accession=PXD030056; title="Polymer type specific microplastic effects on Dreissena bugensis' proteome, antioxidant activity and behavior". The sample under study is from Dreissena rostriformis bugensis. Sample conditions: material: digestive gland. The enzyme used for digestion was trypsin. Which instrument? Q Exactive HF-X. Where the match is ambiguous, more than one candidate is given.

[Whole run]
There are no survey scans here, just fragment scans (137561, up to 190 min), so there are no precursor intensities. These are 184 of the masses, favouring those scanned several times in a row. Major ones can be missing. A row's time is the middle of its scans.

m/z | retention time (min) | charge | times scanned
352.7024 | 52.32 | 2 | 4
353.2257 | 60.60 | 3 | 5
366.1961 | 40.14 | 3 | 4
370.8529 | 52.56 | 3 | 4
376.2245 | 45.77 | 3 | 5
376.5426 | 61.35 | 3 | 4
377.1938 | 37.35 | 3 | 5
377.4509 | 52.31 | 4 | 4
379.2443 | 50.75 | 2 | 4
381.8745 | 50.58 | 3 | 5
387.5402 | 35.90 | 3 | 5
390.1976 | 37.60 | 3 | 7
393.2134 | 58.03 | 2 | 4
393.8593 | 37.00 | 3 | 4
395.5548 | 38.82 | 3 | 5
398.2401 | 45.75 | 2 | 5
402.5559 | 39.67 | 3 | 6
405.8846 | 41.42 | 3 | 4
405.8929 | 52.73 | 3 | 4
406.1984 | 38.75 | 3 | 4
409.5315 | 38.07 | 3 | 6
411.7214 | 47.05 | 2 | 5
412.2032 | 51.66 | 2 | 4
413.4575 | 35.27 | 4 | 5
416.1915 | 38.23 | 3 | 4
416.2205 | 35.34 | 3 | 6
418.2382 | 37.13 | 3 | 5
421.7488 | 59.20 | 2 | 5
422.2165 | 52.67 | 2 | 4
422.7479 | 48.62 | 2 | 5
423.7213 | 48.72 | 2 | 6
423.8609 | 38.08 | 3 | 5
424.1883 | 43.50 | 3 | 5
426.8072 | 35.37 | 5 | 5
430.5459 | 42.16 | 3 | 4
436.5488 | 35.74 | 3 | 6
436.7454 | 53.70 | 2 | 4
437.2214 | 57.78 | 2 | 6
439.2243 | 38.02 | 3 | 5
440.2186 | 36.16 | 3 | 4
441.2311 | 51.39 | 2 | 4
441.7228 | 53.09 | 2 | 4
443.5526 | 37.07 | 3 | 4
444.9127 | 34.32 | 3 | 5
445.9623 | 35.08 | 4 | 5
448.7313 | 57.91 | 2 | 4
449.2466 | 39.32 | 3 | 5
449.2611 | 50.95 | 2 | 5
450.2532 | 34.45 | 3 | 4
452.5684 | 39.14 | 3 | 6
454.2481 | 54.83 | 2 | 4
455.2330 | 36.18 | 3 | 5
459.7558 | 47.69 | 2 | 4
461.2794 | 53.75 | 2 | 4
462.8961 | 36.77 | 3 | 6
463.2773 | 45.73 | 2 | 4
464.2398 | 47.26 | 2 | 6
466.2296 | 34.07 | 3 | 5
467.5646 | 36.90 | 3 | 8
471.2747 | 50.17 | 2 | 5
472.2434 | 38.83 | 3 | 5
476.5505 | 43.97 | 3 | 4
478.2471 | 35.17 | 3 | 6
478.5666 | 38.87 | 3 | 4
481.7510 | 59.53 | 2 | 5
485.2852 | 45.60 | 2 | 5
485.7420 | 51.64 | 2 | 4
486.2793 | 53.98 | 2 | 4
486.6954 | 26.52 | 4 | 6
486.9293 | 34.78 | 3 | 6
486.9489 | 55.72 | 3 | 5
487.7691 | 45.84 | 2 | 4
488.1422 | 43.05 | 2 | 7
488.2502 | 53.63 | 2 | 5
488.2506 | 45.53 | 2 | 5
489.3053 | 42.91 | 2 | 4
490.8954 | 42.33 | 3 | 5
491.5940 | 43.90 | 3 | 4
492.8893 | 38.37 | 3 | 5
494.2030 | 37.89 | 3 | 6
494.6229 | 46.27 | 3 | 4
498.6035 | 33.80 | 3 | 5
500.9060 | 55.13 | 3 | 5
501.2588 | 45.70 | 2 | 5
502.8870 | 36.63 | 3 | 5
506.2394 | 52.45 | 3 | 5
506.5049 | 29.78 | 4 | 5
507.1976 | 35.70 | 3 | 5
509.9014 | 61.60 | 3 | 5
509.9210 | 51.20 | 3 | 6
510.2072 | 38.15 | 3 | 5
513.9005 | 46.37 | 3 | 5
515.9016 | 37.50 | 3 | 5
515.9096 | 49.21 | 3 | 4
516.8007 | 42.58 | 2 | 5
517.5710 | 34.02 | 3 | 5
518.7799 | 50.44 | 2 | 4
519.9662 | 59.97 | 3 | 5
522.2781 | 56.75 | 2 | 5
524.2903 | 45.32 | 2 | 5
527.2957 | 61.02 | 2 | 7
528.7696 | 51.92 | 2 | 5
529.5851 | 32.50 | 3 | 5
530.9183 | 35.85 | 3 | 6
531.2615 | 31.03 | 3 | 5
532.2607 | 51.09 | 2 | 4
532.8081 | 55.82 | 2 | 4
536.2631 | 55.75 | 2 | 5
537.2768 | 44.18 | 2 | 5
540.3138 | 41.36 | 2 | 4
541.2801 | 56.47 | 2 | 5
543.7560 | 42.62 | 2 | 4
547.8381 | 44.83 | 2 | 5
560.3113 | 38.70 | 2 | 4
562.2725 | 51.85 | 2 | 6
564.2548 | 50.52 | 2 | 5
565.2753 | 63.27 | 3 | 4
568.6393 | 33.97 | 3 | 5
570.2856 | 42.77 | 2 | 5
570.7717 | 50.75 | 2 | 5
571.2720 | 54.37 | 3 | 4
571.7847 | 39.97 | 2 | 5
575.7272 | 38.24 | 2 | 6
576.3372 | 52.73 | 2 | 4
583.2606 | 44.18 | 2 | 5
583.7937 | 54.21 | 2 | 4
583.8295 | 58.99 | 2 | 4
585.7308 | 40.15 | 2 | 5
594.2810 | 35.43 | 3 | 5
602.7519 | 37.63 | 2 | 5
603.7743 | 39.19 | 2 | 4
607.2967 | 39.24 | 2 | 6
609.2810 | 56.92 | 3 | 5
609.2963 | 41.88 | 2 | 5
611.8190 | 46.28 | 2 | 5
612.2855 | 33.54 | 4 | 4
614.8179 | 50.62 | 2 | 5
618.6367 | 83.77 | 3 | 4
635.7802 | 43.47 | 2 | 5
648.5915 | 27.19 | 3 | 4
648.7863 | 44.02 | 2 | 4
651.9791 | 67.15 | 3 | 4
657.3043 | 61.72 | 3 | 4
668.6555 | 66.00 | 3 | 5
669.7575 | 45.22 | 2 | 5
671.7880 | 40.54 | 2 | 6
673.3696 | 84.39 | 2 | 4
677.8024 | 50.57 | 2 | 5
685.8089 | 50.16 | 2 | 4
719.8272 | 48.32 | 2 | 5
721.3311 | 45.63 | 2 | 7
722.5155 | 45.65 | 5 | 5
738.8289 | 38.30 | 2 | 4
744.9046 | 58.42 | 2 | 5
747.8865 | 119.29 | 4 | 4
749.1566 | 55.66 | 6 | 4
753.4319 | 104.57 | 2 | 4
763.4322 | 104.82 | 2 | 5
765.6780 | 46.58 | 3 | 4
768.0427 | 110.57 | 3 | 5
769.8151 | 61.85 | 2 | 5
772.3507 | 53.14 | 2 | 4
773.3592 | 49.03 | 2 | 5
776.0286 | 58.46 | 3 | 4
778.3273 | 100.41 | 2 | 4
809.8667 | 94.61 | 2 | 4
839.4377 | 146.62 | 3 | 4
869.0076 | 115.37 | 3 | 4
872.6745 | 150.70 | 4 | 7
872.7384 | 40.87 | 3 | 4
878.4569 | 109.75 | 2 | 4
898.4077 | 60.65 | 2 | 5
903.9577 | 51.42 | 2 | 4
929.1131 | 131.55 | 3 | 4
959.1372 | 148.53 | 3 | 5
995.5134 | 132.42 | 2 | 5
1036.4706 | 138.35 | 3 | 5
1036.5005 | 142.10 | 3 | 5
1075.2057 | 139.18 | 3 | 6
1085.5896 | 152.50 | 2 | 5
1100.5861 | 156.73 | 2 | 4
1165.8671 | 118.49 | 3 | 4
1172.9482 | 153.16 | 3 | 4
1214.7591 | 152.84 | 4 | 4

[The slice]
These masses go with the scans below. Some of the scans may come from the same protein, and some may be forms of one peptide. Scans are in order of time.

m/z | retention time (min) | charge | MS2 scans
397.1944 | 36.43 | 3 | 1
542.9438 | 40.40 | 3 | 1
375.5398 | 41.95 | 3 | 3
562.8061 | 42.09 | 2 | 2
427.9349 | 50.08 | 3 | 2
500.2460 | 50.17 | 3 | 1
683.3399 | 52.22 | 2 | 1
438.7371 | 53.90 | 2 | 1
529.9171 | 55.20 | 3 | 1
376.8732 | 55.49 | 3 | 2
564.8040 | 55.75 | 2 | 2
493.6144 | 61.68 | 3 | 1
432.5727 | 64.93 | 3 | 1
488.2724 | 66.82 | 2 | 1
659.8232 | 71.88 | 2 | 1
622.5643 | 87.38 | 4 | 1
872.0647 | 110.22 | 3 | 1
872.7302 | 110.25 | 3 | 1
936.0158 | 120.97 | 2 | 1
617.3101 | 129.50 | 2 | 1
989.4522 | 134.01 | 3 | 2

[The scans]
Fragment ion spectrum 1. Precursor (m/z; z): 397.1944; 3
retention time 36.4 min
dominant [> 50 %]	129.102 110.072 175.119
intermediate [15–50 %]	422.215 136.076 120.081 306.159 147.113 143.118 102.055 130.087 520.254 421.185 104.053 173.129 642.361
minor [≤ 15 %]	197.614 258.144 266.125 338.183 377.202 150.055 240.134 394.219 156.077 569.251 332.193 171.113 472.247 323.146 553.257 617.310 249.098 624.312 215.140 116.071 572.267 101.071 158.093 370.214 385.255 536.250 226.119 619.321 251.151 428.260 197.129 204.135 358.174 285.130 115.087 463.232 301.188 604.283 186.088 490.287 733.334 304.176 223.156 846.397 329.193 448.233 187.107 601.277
Interpreted peaks:
104.053: imm. M
158.093: y1-NH3+
175.119: y1+
187.107: a2+
306.159: y2+
421.185: y3+
520.254: y4+
536.250: y10-H2O++
572.267: b6+
617.310: y5+
Top hit: VDKGGDPVDMR selected as M+1
Assignment confidence: high, 99%
Source protein: Flavin-containing monooxygenase (DPMN_042544, A0A9D4HX48, Dreissena polymorpha)

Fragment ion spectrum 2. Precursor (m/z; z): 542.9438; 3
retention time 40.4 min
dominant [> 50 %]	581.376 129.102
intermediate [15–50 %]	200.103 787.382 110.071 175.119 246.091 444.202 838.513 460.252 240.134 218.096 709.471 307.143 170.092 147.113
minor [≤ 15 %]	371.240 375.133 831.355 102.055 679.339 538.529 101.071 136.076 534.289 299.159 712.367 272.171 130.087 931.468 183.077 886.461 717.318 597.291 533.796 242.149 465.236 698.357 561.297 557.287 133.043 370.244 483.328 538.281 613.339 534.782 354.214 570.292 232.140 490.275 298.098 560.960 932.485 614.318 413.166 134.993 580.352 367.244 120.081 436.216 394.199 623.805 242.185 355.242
Interpreted peaks:
101.071: imm. Q
110.071: imm. H
129.102: y1-H2O+
130.087: y1-NH3+
133.043: imm. C(cam)
147.113: y1+
242.185: b2+
307.143: y2+
370.244: b3+
444.202: y3+
483.328: b4+
557.287: y4+
717.318: y5+
831.355: y6+
Top hit: KLQINAQNC[Carbamidomethyl]IHC[Carbamidomethyl]K
Assignment confidence: high, 99%
Source protein: Electron transfer flavoprotein-ubiquinone oxidoreductase (DPMN_116365, A0A9D4KPP5, Dreissena polymorpha)

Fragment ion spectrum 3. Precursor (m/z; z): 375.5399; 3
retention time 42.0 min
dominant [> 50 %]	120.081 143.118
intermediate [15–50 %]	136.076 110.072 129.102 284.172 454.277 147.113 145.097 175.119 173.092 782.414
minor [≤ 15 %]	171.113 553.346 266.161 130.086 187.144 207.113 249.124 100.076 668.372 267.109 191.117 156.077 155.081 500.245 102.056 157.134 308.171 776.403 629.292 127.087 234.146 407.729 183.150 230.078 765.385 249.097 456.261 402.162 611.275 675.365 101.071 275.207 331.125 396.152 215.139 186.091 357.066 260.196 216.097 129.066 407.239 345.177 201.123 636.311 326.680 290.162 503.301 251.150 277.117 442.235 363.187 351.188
Interpreted peaks:
110.072: imm. H
129.102: y1-H2O+
130.086: y1-NH3+
143.118: a2+
147.113: y1+
171.113: b2+
266.161: y2-H2O+
284.172: y2+
308.171: GIH internal
331.125: TND internal
402.162: ATND internal
407.239: VGIH internal
442.235: y8++
454.277: y4+
553.346: y5+
668.372: y6+
765.385: y7-NH3+
782.414: y7+
Top hit: GIATNDVGIHK
Assignment confidence: high, 99%
Source protein: Electron transfer flavoprotein-ubiquinone oxidoreductase (DPMN_116365, A0A9D4KPP5, Dreissena polymorpha)

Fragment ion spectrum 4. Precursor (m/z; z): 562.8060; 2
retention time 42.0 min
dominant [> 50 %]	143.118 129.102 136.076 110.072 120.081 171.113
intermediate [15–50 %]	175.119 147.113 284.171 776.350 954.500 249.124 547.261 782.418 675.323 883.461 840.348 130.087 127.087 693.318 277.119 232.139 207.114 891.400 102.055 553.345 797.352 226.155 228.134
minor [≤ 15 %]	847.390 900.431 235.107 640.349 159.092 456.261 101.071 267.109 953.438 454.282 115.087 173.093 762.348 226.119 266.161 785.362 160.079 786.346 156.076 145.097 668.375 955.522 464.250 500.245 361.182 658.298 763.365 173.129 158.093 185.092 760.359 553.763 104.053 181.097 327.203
The same neutral mass as scan 3, in a different charge state and at about the same time. The peaks in common include scan 3's b2+, y1+, y2+, y4+, y5+, y6+ and y7+.
Interpreted peaks:
110.072: imm. H
129.102: y1-H2O+
130.087: y1-NH3+
143.118: a2+
147.113: y1+
171.113: b2+
266.161: y2-H2O+
284.171: y2+
454.282: y4+
553.345: y5+
668.375: y6+
782.418: y7+
883.461: y8+
954.500: y9+
Top hit: GIATNDVGIHK
Assignment confidence: high, 99%
Source protein: Electron transfer flavoprotein-ubiquinone oxidoreductase (DPMN_116365, A0A9D4KPP5, Dreissena polymorpha)

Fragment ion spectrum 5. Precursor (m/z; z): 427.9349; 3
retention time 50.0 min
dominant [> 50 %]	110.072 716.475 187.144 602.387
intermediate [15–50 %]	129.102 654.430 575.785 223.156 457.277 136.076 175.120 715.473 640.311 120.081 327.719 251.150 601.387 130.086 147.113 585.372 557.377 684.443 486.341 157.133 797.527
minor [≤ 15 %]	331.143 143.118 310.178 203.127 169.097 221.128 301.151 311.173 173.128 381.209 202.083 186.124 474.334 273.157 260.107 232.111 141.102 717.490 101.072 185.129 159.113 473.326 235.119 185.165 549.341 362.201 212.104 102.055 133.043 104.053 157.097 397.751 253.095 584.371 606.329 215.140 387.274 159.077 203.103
Interpreted peaks:
129.102: y1-H2O+
130.086: y1-NH3+
147.113: y1+
157.133: a2+
185.129: b2+
311.173: b4-H2O+
457.277: y4+
549.341: y11++
585.372: y5+
684.443: y6+
797.527: y7+
Top hit: IASGGVIVKPNVK
Assignment confidence: fairly high, 90%
Source protein: Flavin-containing monooxygenase (DPMN_042544, A0A9D4HX48, Dreissena polymorpha)

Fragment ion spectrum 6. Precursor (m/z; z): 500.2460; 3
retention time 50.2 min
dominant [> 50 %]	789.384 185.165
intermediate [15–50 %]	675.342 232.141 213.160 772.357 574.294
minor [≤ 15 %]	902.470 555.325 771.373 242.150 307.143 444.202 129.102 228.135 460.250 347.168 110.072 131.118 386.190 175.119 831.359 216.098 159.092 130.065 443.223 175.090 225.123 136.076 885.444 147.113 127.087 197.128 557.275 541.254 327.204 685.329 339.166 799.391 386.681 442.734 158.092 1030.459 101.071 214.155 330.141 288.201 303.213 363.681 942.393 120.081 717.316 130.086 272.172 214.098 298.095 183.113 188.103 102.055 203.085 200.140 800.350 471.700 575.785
Relative to scan 2, the neutral mass is about 128.09 Da lighter. Recurring here: that scan's y1+, y2+, y3+, y5+ and y6+. Shifted by that mass: scan 2's b3+ to 242.150 (b2+ here).
Interpreted peaks:
101.071: imm. Q
110.072: imm. H
129.102: y1-H2O+
130.086: y1-NH3+
147.113: y1+
214.155: a2+
225.123: b2-NH3+
242.150: b2+
307.143: y2+
444.202: y3+
471.700: y7-NH3++
717.316: y5+
831.359: y6+
942.393: y7-NH3+
1030.459: y8+
Top hit: LQINAQNC[Carbamidomethyl]IHC[Carbamidomethyl]K
Assignment confidence: fairly high, 90%
Source protein: Electron transfer flavoprotein-ubiquinone oxidoreductase (DPMN_116365, A0A9D4KPP5, Dreissena polymorpha)

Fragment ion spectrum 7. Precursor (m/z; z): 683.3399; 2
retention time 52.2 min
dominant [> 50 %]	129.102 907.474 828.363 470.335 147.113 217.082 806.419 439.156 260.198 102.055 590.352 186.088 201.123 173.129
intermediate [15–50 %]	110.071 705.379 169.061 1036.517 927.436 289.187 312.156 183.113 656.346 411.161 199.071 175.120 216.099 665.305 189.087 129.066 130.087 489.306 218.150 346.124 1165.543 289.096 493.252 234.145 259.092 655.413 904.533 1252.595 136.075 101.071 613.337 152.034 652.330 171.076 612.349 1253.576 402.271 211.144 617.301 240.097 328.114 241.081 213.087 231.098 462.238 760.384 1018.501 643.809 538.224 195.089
Interpreted peaks:
102.055: imm. E
129.102: y1-H2O+
130.087: y1-NH3+
147.113: y1+
173.129: a2+
183.113: b2-H2O+
201.123: b2+
218.150: y2+
289.187: y3+
312.156: b3-H2O+
328.114: SEE-H2O internal
346.124: SEE internal
402.271: y4+
489.306: y5+
590.352: y6+
705.379: y7+
806.419: y8+
907.474: y9+
1018.501: y10-H2O+
1036.517: y10+
1252.595: y12+
Top hit: LSEETTDTSLAAK
Assignment confidence: high, 99%
Source protein: Electron transfer flavoprotein-ubiquinone oxidoreductase (DPMN_116365, A0A9D4KPP5, Dreissena polymorpha)

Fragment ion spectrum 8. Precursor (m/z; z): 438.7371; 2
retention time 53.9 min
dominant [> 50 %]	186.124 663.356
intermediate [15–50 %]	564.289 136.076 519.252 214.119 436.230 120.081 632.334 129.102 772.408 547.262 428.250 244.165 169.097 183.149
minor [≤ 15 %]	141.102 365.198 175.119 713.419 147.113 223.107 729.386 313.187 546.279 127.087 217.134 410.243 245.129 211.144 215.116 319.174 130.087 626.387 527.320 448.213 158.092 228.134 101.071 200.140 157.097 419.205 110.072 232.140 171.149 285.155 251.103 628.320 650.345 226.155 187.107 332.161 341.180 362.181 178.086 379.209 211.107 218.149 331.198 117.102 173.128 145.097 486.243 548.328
Interpreted peaks:
101.071: imm. Q
120.081: imm. F
158.092: y1-NH3+
175.119: y1+
186.124: a2+
200.140: VQ-CO internal
214.119: b2+
215.116: y2-NH3+
228.134: VQ internal
232.140: y2+
285.155: VQG internal
313.187: b3+
362.181: y3-NH3+
379.209: y3+
419.205: y4-NH3+
436.230: y4+
547.262: y5-NH3+
564.289: y5+
663.356: y6+
Top hit: NVVQGFGR
Assignment confidence: high, 99%
Source protein: Ubiquitin-like domain-containing protein (DPMN_088939, A0A9D4KVG1, Dreissena polymorpha)

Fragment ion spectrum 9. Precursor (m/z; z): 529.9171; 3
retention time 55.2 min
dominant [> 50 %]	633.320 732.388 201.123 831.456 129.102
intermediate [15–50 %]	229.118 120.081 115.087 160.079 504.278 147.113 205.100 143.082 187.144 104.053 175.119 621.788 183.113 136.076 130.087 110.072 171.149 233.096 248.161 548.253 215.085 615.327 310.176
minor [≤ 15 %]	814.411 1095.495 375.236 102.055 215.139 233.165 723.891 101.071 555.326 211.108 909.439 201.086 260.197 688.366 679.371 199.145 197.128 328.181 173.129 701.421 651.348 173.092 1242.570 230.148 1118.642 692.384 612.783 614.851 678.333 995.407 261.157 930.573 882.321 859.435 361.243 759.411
Interpreted peaks:
102.055: imm. E
104.053: imm. M
110.072: imm. H
120.081: imm. F
129.102: y1-H2O+
130.087: y1-NH3+
147.113: y1+
205.100: a2+
215.085: b2-H2O+
230.148: y2-H2O+
233.096: b2+
248.161: y2+
361.243: y3+
548.253: y10++
555.326: y5+
612.783: y11-H2O++
621.788: y11++
678.333: y12++
692.384: y6+
909.439: y8+
1095.495: y10+
1242.570: y11+
Top hit: MTIFGEGC[Carbamidomethyl]HGHLTK
Assignment confidence: high, 99%
Source protein: Electron transfer flavoprotein-ubiquinone oxidoreductase (DPMN_116365, A0A9D4KPP5, Dreissena polymorpha)

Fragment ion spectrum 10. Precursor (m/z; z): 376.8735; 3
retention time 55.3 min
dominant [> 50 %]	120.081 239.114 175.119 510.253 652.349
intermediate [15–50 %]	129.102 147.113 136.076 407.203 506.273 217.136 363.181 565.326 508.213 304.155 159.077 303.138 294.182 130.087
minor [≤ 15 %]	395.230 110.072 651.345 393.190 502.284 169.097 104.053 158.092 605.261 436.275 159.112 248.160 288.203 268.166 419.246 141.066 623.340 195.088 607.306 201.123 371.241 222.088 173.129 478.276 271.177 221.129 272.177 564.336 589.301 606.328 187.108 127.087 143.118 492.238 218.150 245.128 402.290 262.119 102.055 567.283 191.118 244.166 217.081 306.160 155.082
Interpreted peaks:
110.072: imm. H
120.081: imm. F
129.102: y1-H2O+
130.087: y1-NH3+
147.113: y1+
239.114: b2+
268.166: PAV internal
294.182: y2+
395.230: y3+
407.203: b4+
478.276: a5+
506.273: b5+
510.253: y4+
623.340: y5+
Top hit: THPAVIDTFK
Assignment confidence: high, 99%
Source protein: Electron transfer flavoprotein-ubiquinone oxidoreductase (DPMN_116365, A0A9D4KPP5, Dreissena polymorpha)

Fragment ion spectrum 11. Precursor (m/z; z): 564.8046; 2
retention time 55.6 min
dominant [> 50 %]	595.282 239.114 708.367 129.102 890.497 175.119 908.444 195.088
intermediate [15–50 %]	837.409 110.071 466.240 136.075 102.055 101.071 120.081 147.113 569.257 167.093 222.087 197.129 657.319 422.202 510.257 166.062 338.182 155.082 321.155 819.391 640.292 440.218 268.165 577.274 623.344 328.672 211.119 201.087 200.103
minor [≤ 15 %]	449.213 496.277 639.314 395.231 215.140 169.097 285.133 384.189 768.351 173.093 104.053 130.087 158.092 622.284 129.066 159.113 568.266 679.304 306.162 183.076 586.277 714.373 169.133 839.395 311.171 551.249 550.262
The same neutral mass as scan 10, at another charge and at about the same time. Recurring here: that scan's b2+, y1+, y3+, y4+ and y5+.
Interpreted peaks:
110.071: imm. H
120.081: imm. F
129.102: y1-H2O+
130.087: y1-NH3+
147.113: y1+
211.119: a2+
239.114: b2+
268.165: PAV internal
395.231: y3+
496.277: PAVID internal
510.257: y4+
623.344: y5+
890.497: y8+
Top hit: THPAVIDTFK
Assignment confidence: high, 99%
Source protein: Electron transfer flavoprotein-ubiquinone oxidoreductase (DPMN_116365, A0A9D4KPP5, Dreissena polymorpha)
Likely also present: QAKEEAQAEIEQYR (3+), giving y1+ 175.119, b2+ 200.103, y2+ 338.182, y3+ 466.240, y4+ 595.282, b6+ 657.319, y5+ 708.367, y6+ 837.409, y7+ 908.444

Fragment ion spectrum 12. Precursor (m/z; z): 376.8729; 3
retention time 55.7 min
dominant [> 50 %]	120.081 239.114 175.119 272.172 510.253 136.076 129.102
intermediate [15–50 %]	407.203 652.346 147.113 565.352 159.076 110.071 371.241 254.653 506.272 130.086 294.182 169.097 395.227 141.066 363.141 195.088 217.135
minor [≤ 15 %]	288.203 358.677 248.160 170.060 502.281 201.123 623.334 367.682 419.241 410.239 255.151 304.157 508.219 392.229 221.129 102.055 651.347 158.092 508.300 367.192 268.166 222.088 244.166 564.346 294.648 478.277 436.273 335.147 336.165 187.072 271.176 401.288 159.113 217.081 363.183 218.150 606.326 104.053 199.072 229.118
The same precursor as scan 10 and at about the same time. Shared peaks include that scan's b2+, b4+, b5+, y1+, y2+, y3+, y4+ and y5+.
Interpreted peaks:
110.071: imm. H
120.081: imm. F
129.102: y1-H2O+
130.086: y1-NH3+
147.113: y1+
239.114: b2+
268.166: PAV internal
294.182: y2+
336.165: b3+
395.227: y3+
407.203: b4+
478.277: a5+
506.272: b5+
510.253: y4+
623.334: y5+
Top hit: THPAVIDTFK
Assignment confidence: high, 99%
Source protein: Electron transfer flavoprotein-ubiquinone oxidoreductase (DPMN_116365, A0A9D4KPP5, Dreissena polymorpha)

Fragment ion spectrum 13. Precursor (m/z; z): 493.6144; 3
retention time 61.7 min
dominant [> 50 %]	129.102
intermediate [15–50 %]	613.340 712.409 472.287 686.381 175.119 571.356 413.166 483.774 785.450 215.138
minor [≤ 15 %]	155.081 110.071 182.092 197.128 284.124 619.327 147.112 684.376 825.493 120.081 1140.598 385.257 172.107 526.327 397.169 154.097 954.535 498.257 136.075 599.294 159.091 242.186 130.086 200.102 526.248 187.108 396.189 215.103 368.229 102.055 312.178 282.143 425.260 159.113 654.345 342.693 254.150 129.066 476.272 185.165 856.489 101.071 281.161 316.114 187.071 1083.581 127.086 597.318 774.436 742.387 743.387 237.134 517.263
Interpreted peaks:
102.055: imm. E
110.071: imm. H
175.119: y1+
242.186: b2+
254.150: b5-H2O++
284.124: PGE internal
312.178: y2+
316.114: GEE internal
413.166: PGEE internal
425.260: y3+
526.248: PGEEI internal
613.340: y5+
619.327: y11++
654.345: b6+
712.409: y6+
825.493: y7+
954.535: y8+
1083.581: y9+
1140.598: y10+
Top hit: LKPGEEIVSTLHR
Assignment confidence: high, 99%
Source protein: PPC domain-containing protein (DPMN_087477, A0A9D4KTZ9, Dreissena polymorpha)

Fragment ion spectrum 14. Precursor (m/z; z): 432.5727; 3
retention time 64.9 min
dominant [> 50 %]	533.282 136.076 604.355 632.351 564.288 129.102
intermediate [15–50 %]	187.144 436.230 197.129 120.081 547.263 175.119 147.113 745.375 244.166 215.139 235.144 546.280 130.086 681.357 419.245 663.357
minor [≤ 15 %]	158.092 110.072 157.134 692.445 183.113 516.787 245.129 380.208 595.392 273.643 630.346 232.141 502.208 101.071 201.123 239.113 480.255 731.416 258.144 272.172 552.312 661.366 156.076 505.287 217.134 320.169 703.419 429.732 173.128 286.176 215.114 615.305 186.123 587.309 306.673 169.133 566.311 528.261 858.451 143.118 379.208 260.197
Interpreted peaks:
101.071: imm. Q
120.081: imm. F
136.076: imm. Y
158.092: y1-NH3+
175.119: y1+
215.114: y2-NH3+
232.141: y2+
320.169: b2+
379.208: y3+
436.230: y4+
505.287: a4+
533.282: b4+
547.263: y5-NH3+
564.288: y5+
604.355: a5+
632.351: b5+
663.357: y6+
703.419: a6+
731.416: b6+
Top hit: RYVNVVQGFGR selected as M+1
Assignment confidence: high, 99%
Source protein: Ubiquitin-like domain-containing protein (DPMN_088939, A0A9D4KVG1, Dreissena polymorpha)

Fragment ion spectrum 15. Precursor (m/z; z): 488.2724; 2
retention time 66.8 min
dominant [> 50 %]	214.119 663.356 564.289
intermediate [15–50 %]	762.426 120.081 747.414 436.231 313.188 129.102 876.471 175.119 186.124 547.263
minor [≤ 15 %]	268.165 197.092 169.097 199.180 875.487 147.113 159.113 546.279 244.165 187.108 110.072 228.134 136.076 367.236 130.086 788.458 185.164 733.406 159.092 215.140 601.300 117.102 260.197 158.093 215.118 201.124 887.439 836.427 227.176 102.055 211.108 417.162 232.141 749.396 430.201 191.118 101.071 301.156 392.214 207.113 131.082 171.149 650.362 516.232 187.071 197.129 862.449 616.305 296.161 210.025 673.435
Compared with scan 8, the neutral mass is about 99.07 Da heavier. Recurring here: that scan's y1+, y2+, y4+, y5+ and y6+. Moved by the same mass: that scan's b2+ to 313.188 (b3+ here).
Interpreted peaks:
101.071: imm. Q
120.081: imm. F
158.093: y1-NH3+
175.119: y1+
186.124: a2+
197.092: b2-NH3+
214.119: b2+
228.134: VQ internal
232.141: y2+
296.161: b3-NH3+
313.188: b3+
436.231: y4+
547.263: y5-NH3+
564.289: y5+
663.356: y6+
762.426: y7+
876.471: y8+
Top hit: VNVVQGFGR
Assignment confidence: high, 99%
Source protein: Ubiquitin-like domain-containing protein (DPMN_088939, A0A9D4KVG1, Dreissena polymorpha)

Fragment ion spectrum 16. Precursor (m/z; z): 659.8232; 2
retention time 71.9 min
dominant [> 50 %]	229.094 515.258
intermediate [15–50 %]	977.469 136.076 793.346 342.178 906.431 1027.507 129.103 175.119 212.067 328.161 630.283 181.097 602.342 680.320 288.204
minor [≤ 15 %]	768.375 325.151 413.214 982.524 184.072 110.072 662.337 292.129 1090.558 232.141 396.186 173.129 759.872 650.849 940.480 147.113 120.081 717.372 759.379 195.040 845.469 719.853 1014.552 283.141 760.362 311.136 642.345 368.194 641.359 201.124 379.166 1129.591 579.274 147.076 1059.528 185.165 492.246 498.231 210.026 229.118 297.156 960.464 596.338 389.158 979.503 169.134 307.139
Interpreted peaks:
136.076: imm. Y
175.119: y1+
212.067: b2-NH3+
229.094: b2+
232.141: y2+
325.151: b3-NH3+
342.178: b3+
396.186: b4-NH3+
413.214: b4+
498.231: y5-NH3+
515.258: y5+
630.283: y6+
793.346: y7+
906.431: y8+
977.469: y9+
1090.558: y10+
Top hit: NNLALYDGPEGR
Assignment confidence: high, 99%
Source protein: Electron transfer flavoprotein-ubiquinone oxidoreductase (DPMN_116365, A0A9D4KPP5, Dreissena polymorpha)

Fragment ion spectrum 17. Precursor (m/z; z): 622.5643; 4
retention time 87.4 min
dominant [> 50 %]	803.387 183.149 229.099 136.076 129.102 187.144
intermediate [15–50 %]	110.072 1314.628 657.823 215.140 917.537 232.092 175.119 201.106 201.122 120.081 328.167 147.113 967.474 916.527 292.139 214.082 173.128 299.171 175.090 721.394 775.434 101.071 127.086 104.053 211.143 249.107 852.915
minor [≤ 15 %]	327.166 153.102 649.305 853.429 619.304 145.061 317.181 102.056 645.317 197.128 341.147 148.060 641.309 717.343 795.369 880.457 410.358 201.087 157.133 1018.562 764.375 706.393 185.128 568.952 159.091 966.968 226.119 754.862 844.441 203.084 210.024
Interpreted peaks:
104.053: imm. M
110.072: imm. H
136.076: imm. Y
145.061: b2+
175.119: y1+
214.082: b3-H2O+
232.092: b3+
292.139: PGH internal
327.166: b4-H2O+
328.167: PMV internal
568.952: y15+++
619.304: PMVPGH internal
649.305: y11-NH3++
657.823: y11++
721.394: y6+
754.862: y13++
803.387: y14++
852.915: y15++
966.968: y17++
1314.628: y11+
Top hit: SGSIPIPMVPGHPMNNHGNYIVR
Assignment confidence: fairly high, 90%
Source protein: Electron transfer flavoprotein-ubiquinone oxidoreductase (DPMN_116365, A0A9D4KPP5, Dreissena polymorpha)

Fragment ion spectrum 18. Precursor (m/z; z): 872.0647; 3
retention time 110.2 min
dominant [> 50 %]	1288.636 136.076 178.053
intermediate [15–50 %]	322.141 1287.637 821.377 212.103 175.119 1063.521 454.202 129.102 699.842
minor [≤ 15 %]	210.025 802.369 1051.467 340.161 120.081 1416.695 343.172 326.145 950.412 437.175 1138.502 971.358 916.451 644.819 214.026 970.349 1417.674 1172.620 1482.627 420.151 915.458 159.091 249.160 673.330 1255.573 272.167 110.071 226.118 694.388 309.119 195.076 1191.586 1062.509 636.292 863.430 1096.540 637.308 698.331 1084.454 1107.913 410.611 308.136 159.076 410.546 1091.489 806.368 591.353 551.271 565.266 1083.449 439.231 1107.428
Interpreted peaks:
110.071: imm. H
120.081: imm. F
136.076: imm. Y
159.076: b2+
159.091: imm. W
175.119: y1+
322.141: b3+
565.266: y4+
636.292: y5+
821.377: y7+
950.412: y8+
1051.467: y9+
1138.502: y10+
1482.627: y13+
Top hit: TGYIGGLWHFTNESTEGQAC[Carbamidomethyl]VMR
Assignment confidence: fairly high, 90%
Source protein: Flavin-containing monooxygenase (DPMN_042544, A0A9D4HX48, Dreissena polymorpha)

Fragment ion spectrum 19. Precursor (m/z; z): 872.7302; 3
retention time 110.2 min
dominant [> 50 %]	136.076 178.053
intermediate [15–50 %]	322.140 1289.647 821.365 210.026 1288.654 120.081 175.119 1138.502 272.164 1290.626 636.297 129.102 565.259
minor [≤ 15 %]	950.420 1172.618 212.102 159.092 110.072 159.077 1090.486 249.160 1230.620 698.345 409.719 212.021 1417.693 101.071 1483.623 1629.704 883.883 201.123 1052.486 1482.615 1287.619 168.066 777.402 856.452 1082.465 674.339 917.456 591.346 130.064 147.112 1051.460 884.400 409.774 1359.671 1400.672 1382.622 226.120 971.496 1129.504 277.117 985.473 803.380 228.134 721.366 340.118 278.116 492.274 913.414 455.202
Interpreted peaks:
101.071: imm. Q
110.072: imm. H
120.081: imm. F
136.076: imm. Y
159.077: b2+
159.092: imm. W
175.119: y1+
228.134: IGG internal
322.140: b3+
565.259: y4+
636.297: y5+
883.883: y15++
950.420: y8+
1051.460: y9+
1090.486: y19++
1138.502: y10+
1482.615: y13+
1483.623: y13+ M+1
1629.704: y14+
Top hit: TGYIGGLWHFTNESTEGQAC[Carbamidomethyl]VMR selected as M+2
Assignment confidence: high, 99%
Source protein: Flavin-containing monooxygenase (DPMN_042544, A0A9D4HX48, Dreissena polymorpha)

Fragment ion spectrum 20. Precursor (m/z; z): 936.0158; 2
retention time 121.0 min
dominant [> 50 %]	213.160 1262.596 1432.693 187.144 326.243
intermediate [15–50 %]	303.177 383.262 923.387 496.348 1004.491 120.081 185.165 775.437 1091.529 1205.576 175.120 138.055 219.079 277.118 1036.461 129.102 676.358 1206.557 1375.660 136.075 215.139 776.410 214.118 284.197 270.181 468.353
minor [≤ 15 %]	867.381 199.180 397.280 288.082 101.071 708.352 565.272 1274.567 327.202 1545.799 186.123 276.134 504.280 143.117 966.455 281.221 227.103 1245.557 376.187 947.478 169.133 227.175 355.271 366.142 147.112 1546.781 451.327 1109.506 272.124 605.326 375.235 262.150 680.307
Interpreted peaks:
175.120: y1+
185.165: a2+
199.180: LI-CO internal
213.160: b2+
227.175: LI internal
262.150: y2+
272.124: GDV internal
284.197: IIG internal
326.243: b3+
375.235: y3+
397.280: LIIG internal
468.353: a5+
496.348: b5+
504.280: y4+
605.326: y5+
676.358: y6+
708.352: y15-NH3++
775.437: y7+
947.478: y9+
1004.491: y10+
1091.529: y11+
1205.576: y12+
1245.557: y13-NH3+
1262.596: y13+
1375.660: y14+
1432.693: y15+
1545.799: y16+
Top hit: VLIIGIGNSGGDVATELSR
Assignment confidence: high, 99%
Source protein: Flavin-containing monooxygenase (DPMN_042544, A0A9D4HX48, Dreissena polymorpha)

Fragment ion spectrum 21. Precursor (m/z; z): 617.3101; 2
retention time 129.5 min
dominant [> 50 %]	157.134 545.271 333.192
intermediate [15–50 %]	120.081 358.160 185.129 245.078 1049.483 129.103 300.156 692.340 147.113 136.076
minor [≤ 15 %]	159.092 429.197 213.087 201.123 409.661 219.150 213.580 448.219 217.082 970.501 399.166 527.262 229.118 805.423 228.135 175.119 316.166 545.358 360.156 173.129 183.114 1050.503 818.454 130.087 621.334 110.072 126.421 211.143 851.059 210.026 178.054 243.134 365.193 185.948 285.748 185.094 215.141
Interpreted peaks:
120.081: imm. F
129.103: y1-H2O+
130.087: y1-NH3+
147.113: y1+
157.134: a2+
159.092: imm. W
185.094: PD-CO internal
185.129: b2+
201.123: LD-CO internal
213.087: PD internal
215.141: EL-CO internal
217.082: DE-CO internal
229.118: LD internal
243.134: EL internal
245.078: DE internal
300.156: b3+
316.166: y2-NH3+
333.192: y2+
358.160: LDE internal
360.156: FPD internal
399.166: PDW internal
429.197: b4+
448.219: y3+
527.262: y4-H2O+
545.271: y4+
692.340: y5+
805.423: y6+
1049.483: y8+
Top hit: ALDELFPDWK
Assignment confidence: high, 99%
Source protein: Electron transfer flavoprotein-ubiquinone oxidoreductase (DPMN_116365, A0A9D4KPP5, Dreissena polymorpha)

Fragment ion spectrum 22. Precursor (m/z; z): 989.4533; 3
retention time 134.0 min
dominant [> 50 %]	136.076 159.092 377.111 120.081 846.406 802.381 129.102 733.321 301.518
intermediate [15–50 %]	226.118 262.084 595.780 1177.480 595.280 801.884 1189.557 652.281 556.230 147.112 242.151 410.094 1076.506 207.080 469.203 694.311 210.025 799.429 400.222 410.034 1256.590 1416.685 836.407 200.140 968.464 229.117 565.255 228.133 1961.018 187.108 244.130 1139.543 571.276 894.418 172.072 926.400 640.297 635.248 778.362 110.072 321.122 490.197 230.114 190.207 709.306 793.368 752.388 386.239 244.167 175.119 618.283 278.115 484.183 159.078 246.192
Interpreted peaks:
136.076: imm. Y
159.092: imm. W
207.080: y2+
226.118: GPA internal
262.084: b2+
321.122: y3+
377.111: b3+
469.203: PQGGE internal
484.183: y4+
490.197: b4+
595.280: b10++
595.780: b10++ M+1
618.283: b5+
635.248: y6-NH3+
652.281: y6+
709.306: y7+
733.321: b6+
793.368: b13-NH3++
801.884: b13++
802.381: b13++ M+1
846.406: b7+
1177.480: y12+
1189.557: b10+
1416.685: b12+
Top hit: TC[Carbamidomethyl]DIKDITQNINWVSPQGGEGPAYNGM selected as M+1
Assignment confidence: high, 98%
Source protein: Electron transfer flavoprotein-ubiquinone oxidoreductase (DPMN_116365, A0A9D4KPP5, Dreissena polymorpha)

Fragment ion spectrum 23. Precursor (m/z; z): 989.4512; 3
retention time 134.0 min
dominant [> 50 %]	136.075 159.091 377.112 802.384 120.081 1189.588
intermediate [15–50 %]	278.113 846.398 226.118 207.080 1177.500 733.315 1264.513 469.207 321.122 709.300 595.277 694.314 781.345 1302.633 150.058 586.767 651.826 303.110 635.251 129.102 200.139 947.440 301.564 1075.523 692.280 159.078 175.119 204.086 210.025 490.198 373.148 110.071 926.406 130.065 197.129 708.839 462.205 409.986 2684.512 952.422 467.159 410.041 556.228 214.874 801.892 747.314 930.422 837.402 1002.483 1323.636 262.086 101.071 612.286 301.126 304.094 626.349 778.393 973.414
Interpreted peaks:
101.071: imm. Q
136.075: imm. Y
150.058: y1+
159.091: imm. W
207.080: y2+
226.118: PQ internal
262.086: b2+
278.113: YN internal
303.110: y3-H2O+
304.094: y3-NH3+
321.122: y3+
377.112: b3+
462.205: a4+
467.159: y4-NH3+
469.207: PQGGE internal
490.198: b4+
586.767: b10-NH3++
595.277: b10++
635.251: y6-NH3+
651.826: b11++
692.280: y7-NH3+
708.839: b12++
709.300: y7+
733.315: b6+
801.892: b13++
846.398: b7+
930.422: b8-NH3+
947.440: b8+
1075.523: b9+
1177.500: y12+
1264.513: y13+
1302.633: b11+
Top hit: TC[Carbamidomethyl]DIKDITQNINWVSPQGGEGPAYNGM selected as M+1
Assignment confidence: fairly high, 95%
Source protein: Electron transfer flavoprotein-ubiquinone oxidoreductase (DPMN_116365, A0A9D4KPP5, Dreissena polymorpha)

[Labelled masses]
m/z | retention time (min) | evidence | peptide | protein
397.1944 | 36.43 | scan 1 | VDKGGDPVDMR selected as M+1 | Flavin-containing monooxygenase (A0A9D4HX48)
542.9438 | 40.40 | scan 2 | KLQINAQNC[Carbamidomethyl]IHC[Carbamidomethyl]K | Electron transfer flavoprotein-ubiquinone oxidoreductase (A0A9D4KPP5)
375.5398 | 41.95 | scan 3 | GIATNDVGIHK | Electron transfer flavoprotein-ubiquinone oxidoreductase (A0A9D4KPP5)
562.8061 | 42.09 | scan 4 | GIATNDVGIHK | Electron transfer flavoprotein-ubiquinone oxidoreductase (A0A9D4KPP5)
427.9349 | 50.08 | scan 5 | IASGGVIVKPNVK | Flavin-containing monooxygenase (A0A9D4HX48)
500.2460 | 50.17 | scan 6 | LQINAQNC[Carbamidomethyl]IHC[Carbamidomethyl]K | Electron transfer flavoprotein-ubiquinone oxidoreductase (A0A9D4KPP5)
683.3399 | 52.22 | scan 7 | LSEETTDTSLAAK | Electron transfer flavoprotein-ubiquinone oxidoreductase (A0A9D4KPP5)
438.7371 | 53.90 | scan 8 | NVVQGFGR | Ubiquitin-like domain-containing protein (A0A9D4KVG1)
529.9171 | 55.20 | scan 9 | MTIFGEGC[Carbamidomethyl]HGHLTK | Electron transfer flavoprotein-ubiquinone oxidoreductase (A0A9D4KPP5)
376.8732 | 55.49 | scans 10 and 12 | THPAVIDTFK | Electron transfer flavoprotein-ubiquinone oxidoreductase (A0A9D4KPP5)
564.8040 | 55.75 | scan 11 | THPAVIDTFK | Electron transfer flavoprotein-ubiquinone oxidoreductase (A0A9D4KPP5)
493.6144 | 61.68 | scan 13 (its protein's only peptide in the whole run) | LKPGEEIVSTLHR | PPC domain-containing protein (A0A9D4KTZ9) (rests on one peptide)
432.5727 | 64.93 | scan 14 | RYVNVVQGFGR selected as M+1 | Ubiquitin-like domain-containing protein (A0A9D4KVG1)
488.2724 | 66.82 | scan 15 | VNVVQGFGR | Ubiquitin-like domain-containing protein (A0A9D4KVG1)
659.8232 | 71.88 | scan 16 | NNLALYDGPEGR | Electron transfer flavoprotein-ubiquinone oxidoreductase (A0A9D4KPP5)
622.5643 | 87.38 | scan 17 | SGSIPIPMVPGHPMNNHGNYIVR | Electron transfer flavoprotein-ubiquinone oxidoreductase (A0A9D4KPP5)
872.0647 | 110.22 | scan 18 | TGYIGGLWHFTNESTEGQAC[Carbamidomethyl]VMR | Flavin-containing monooxygenase (A0A9D4HX48)
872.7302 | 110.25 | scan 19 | TGYIGGLWHFTNESTEGQAC[Carbamidomethyl]VMR selected as M+2 | Flavin-containing monooxygenase (A0A9D4HX48)
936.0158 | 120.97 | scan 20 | VLIIGIGNSGGDVATELSR | Flavin-containing monooxygenase (A0A9D4HX48)
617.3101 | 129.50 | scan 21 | ALDELFPDWK | Electron transfer flavoprotein-ubiquinone oxidoreductase (A0A9D4KPP5)
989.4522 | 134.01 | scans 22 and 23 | TC[Carbamidomethyl]DIKDITQNINWVSPQGGEGPAYNGM selected as M+1 | Electron transfer flavoprotein-ubiquinone oxidoreductase (A0A9D4KPP5)

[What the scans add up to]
- Scans 1, 5, 18, 19 and 20: 4 peptides of Flavin-containing monooxygenase (DPMN_042544, A0A9D4HX48, Dreissena polymorpha). These scans cover residues 35-57, 185-203, 222-232 and 290-302 of its 534 residues.
- Scans 2, 3, 4, 6, 7, 9, 10, 11, 12, 16, 17, 21, 22 and 23: 10 peptides of Electron transfer flavoprotein-ubiquinone oxidoreductase (DPMN_116365, A0A9D4KPP5, Dreissena polymorpha). These scans cover residues 13-22, 43-65, 103-113, 131-144, 234-243, 307-319, 437-448 and 467-506 of its 506 residues.
- Scans 8, 14 and 15: 3 peptides of Ubiquitin-like domain-containing protein (DPMN_088939, A0A9D4KVG1, Dreissena polymorpha). These scans cover residues 132-142 of its 150 residues.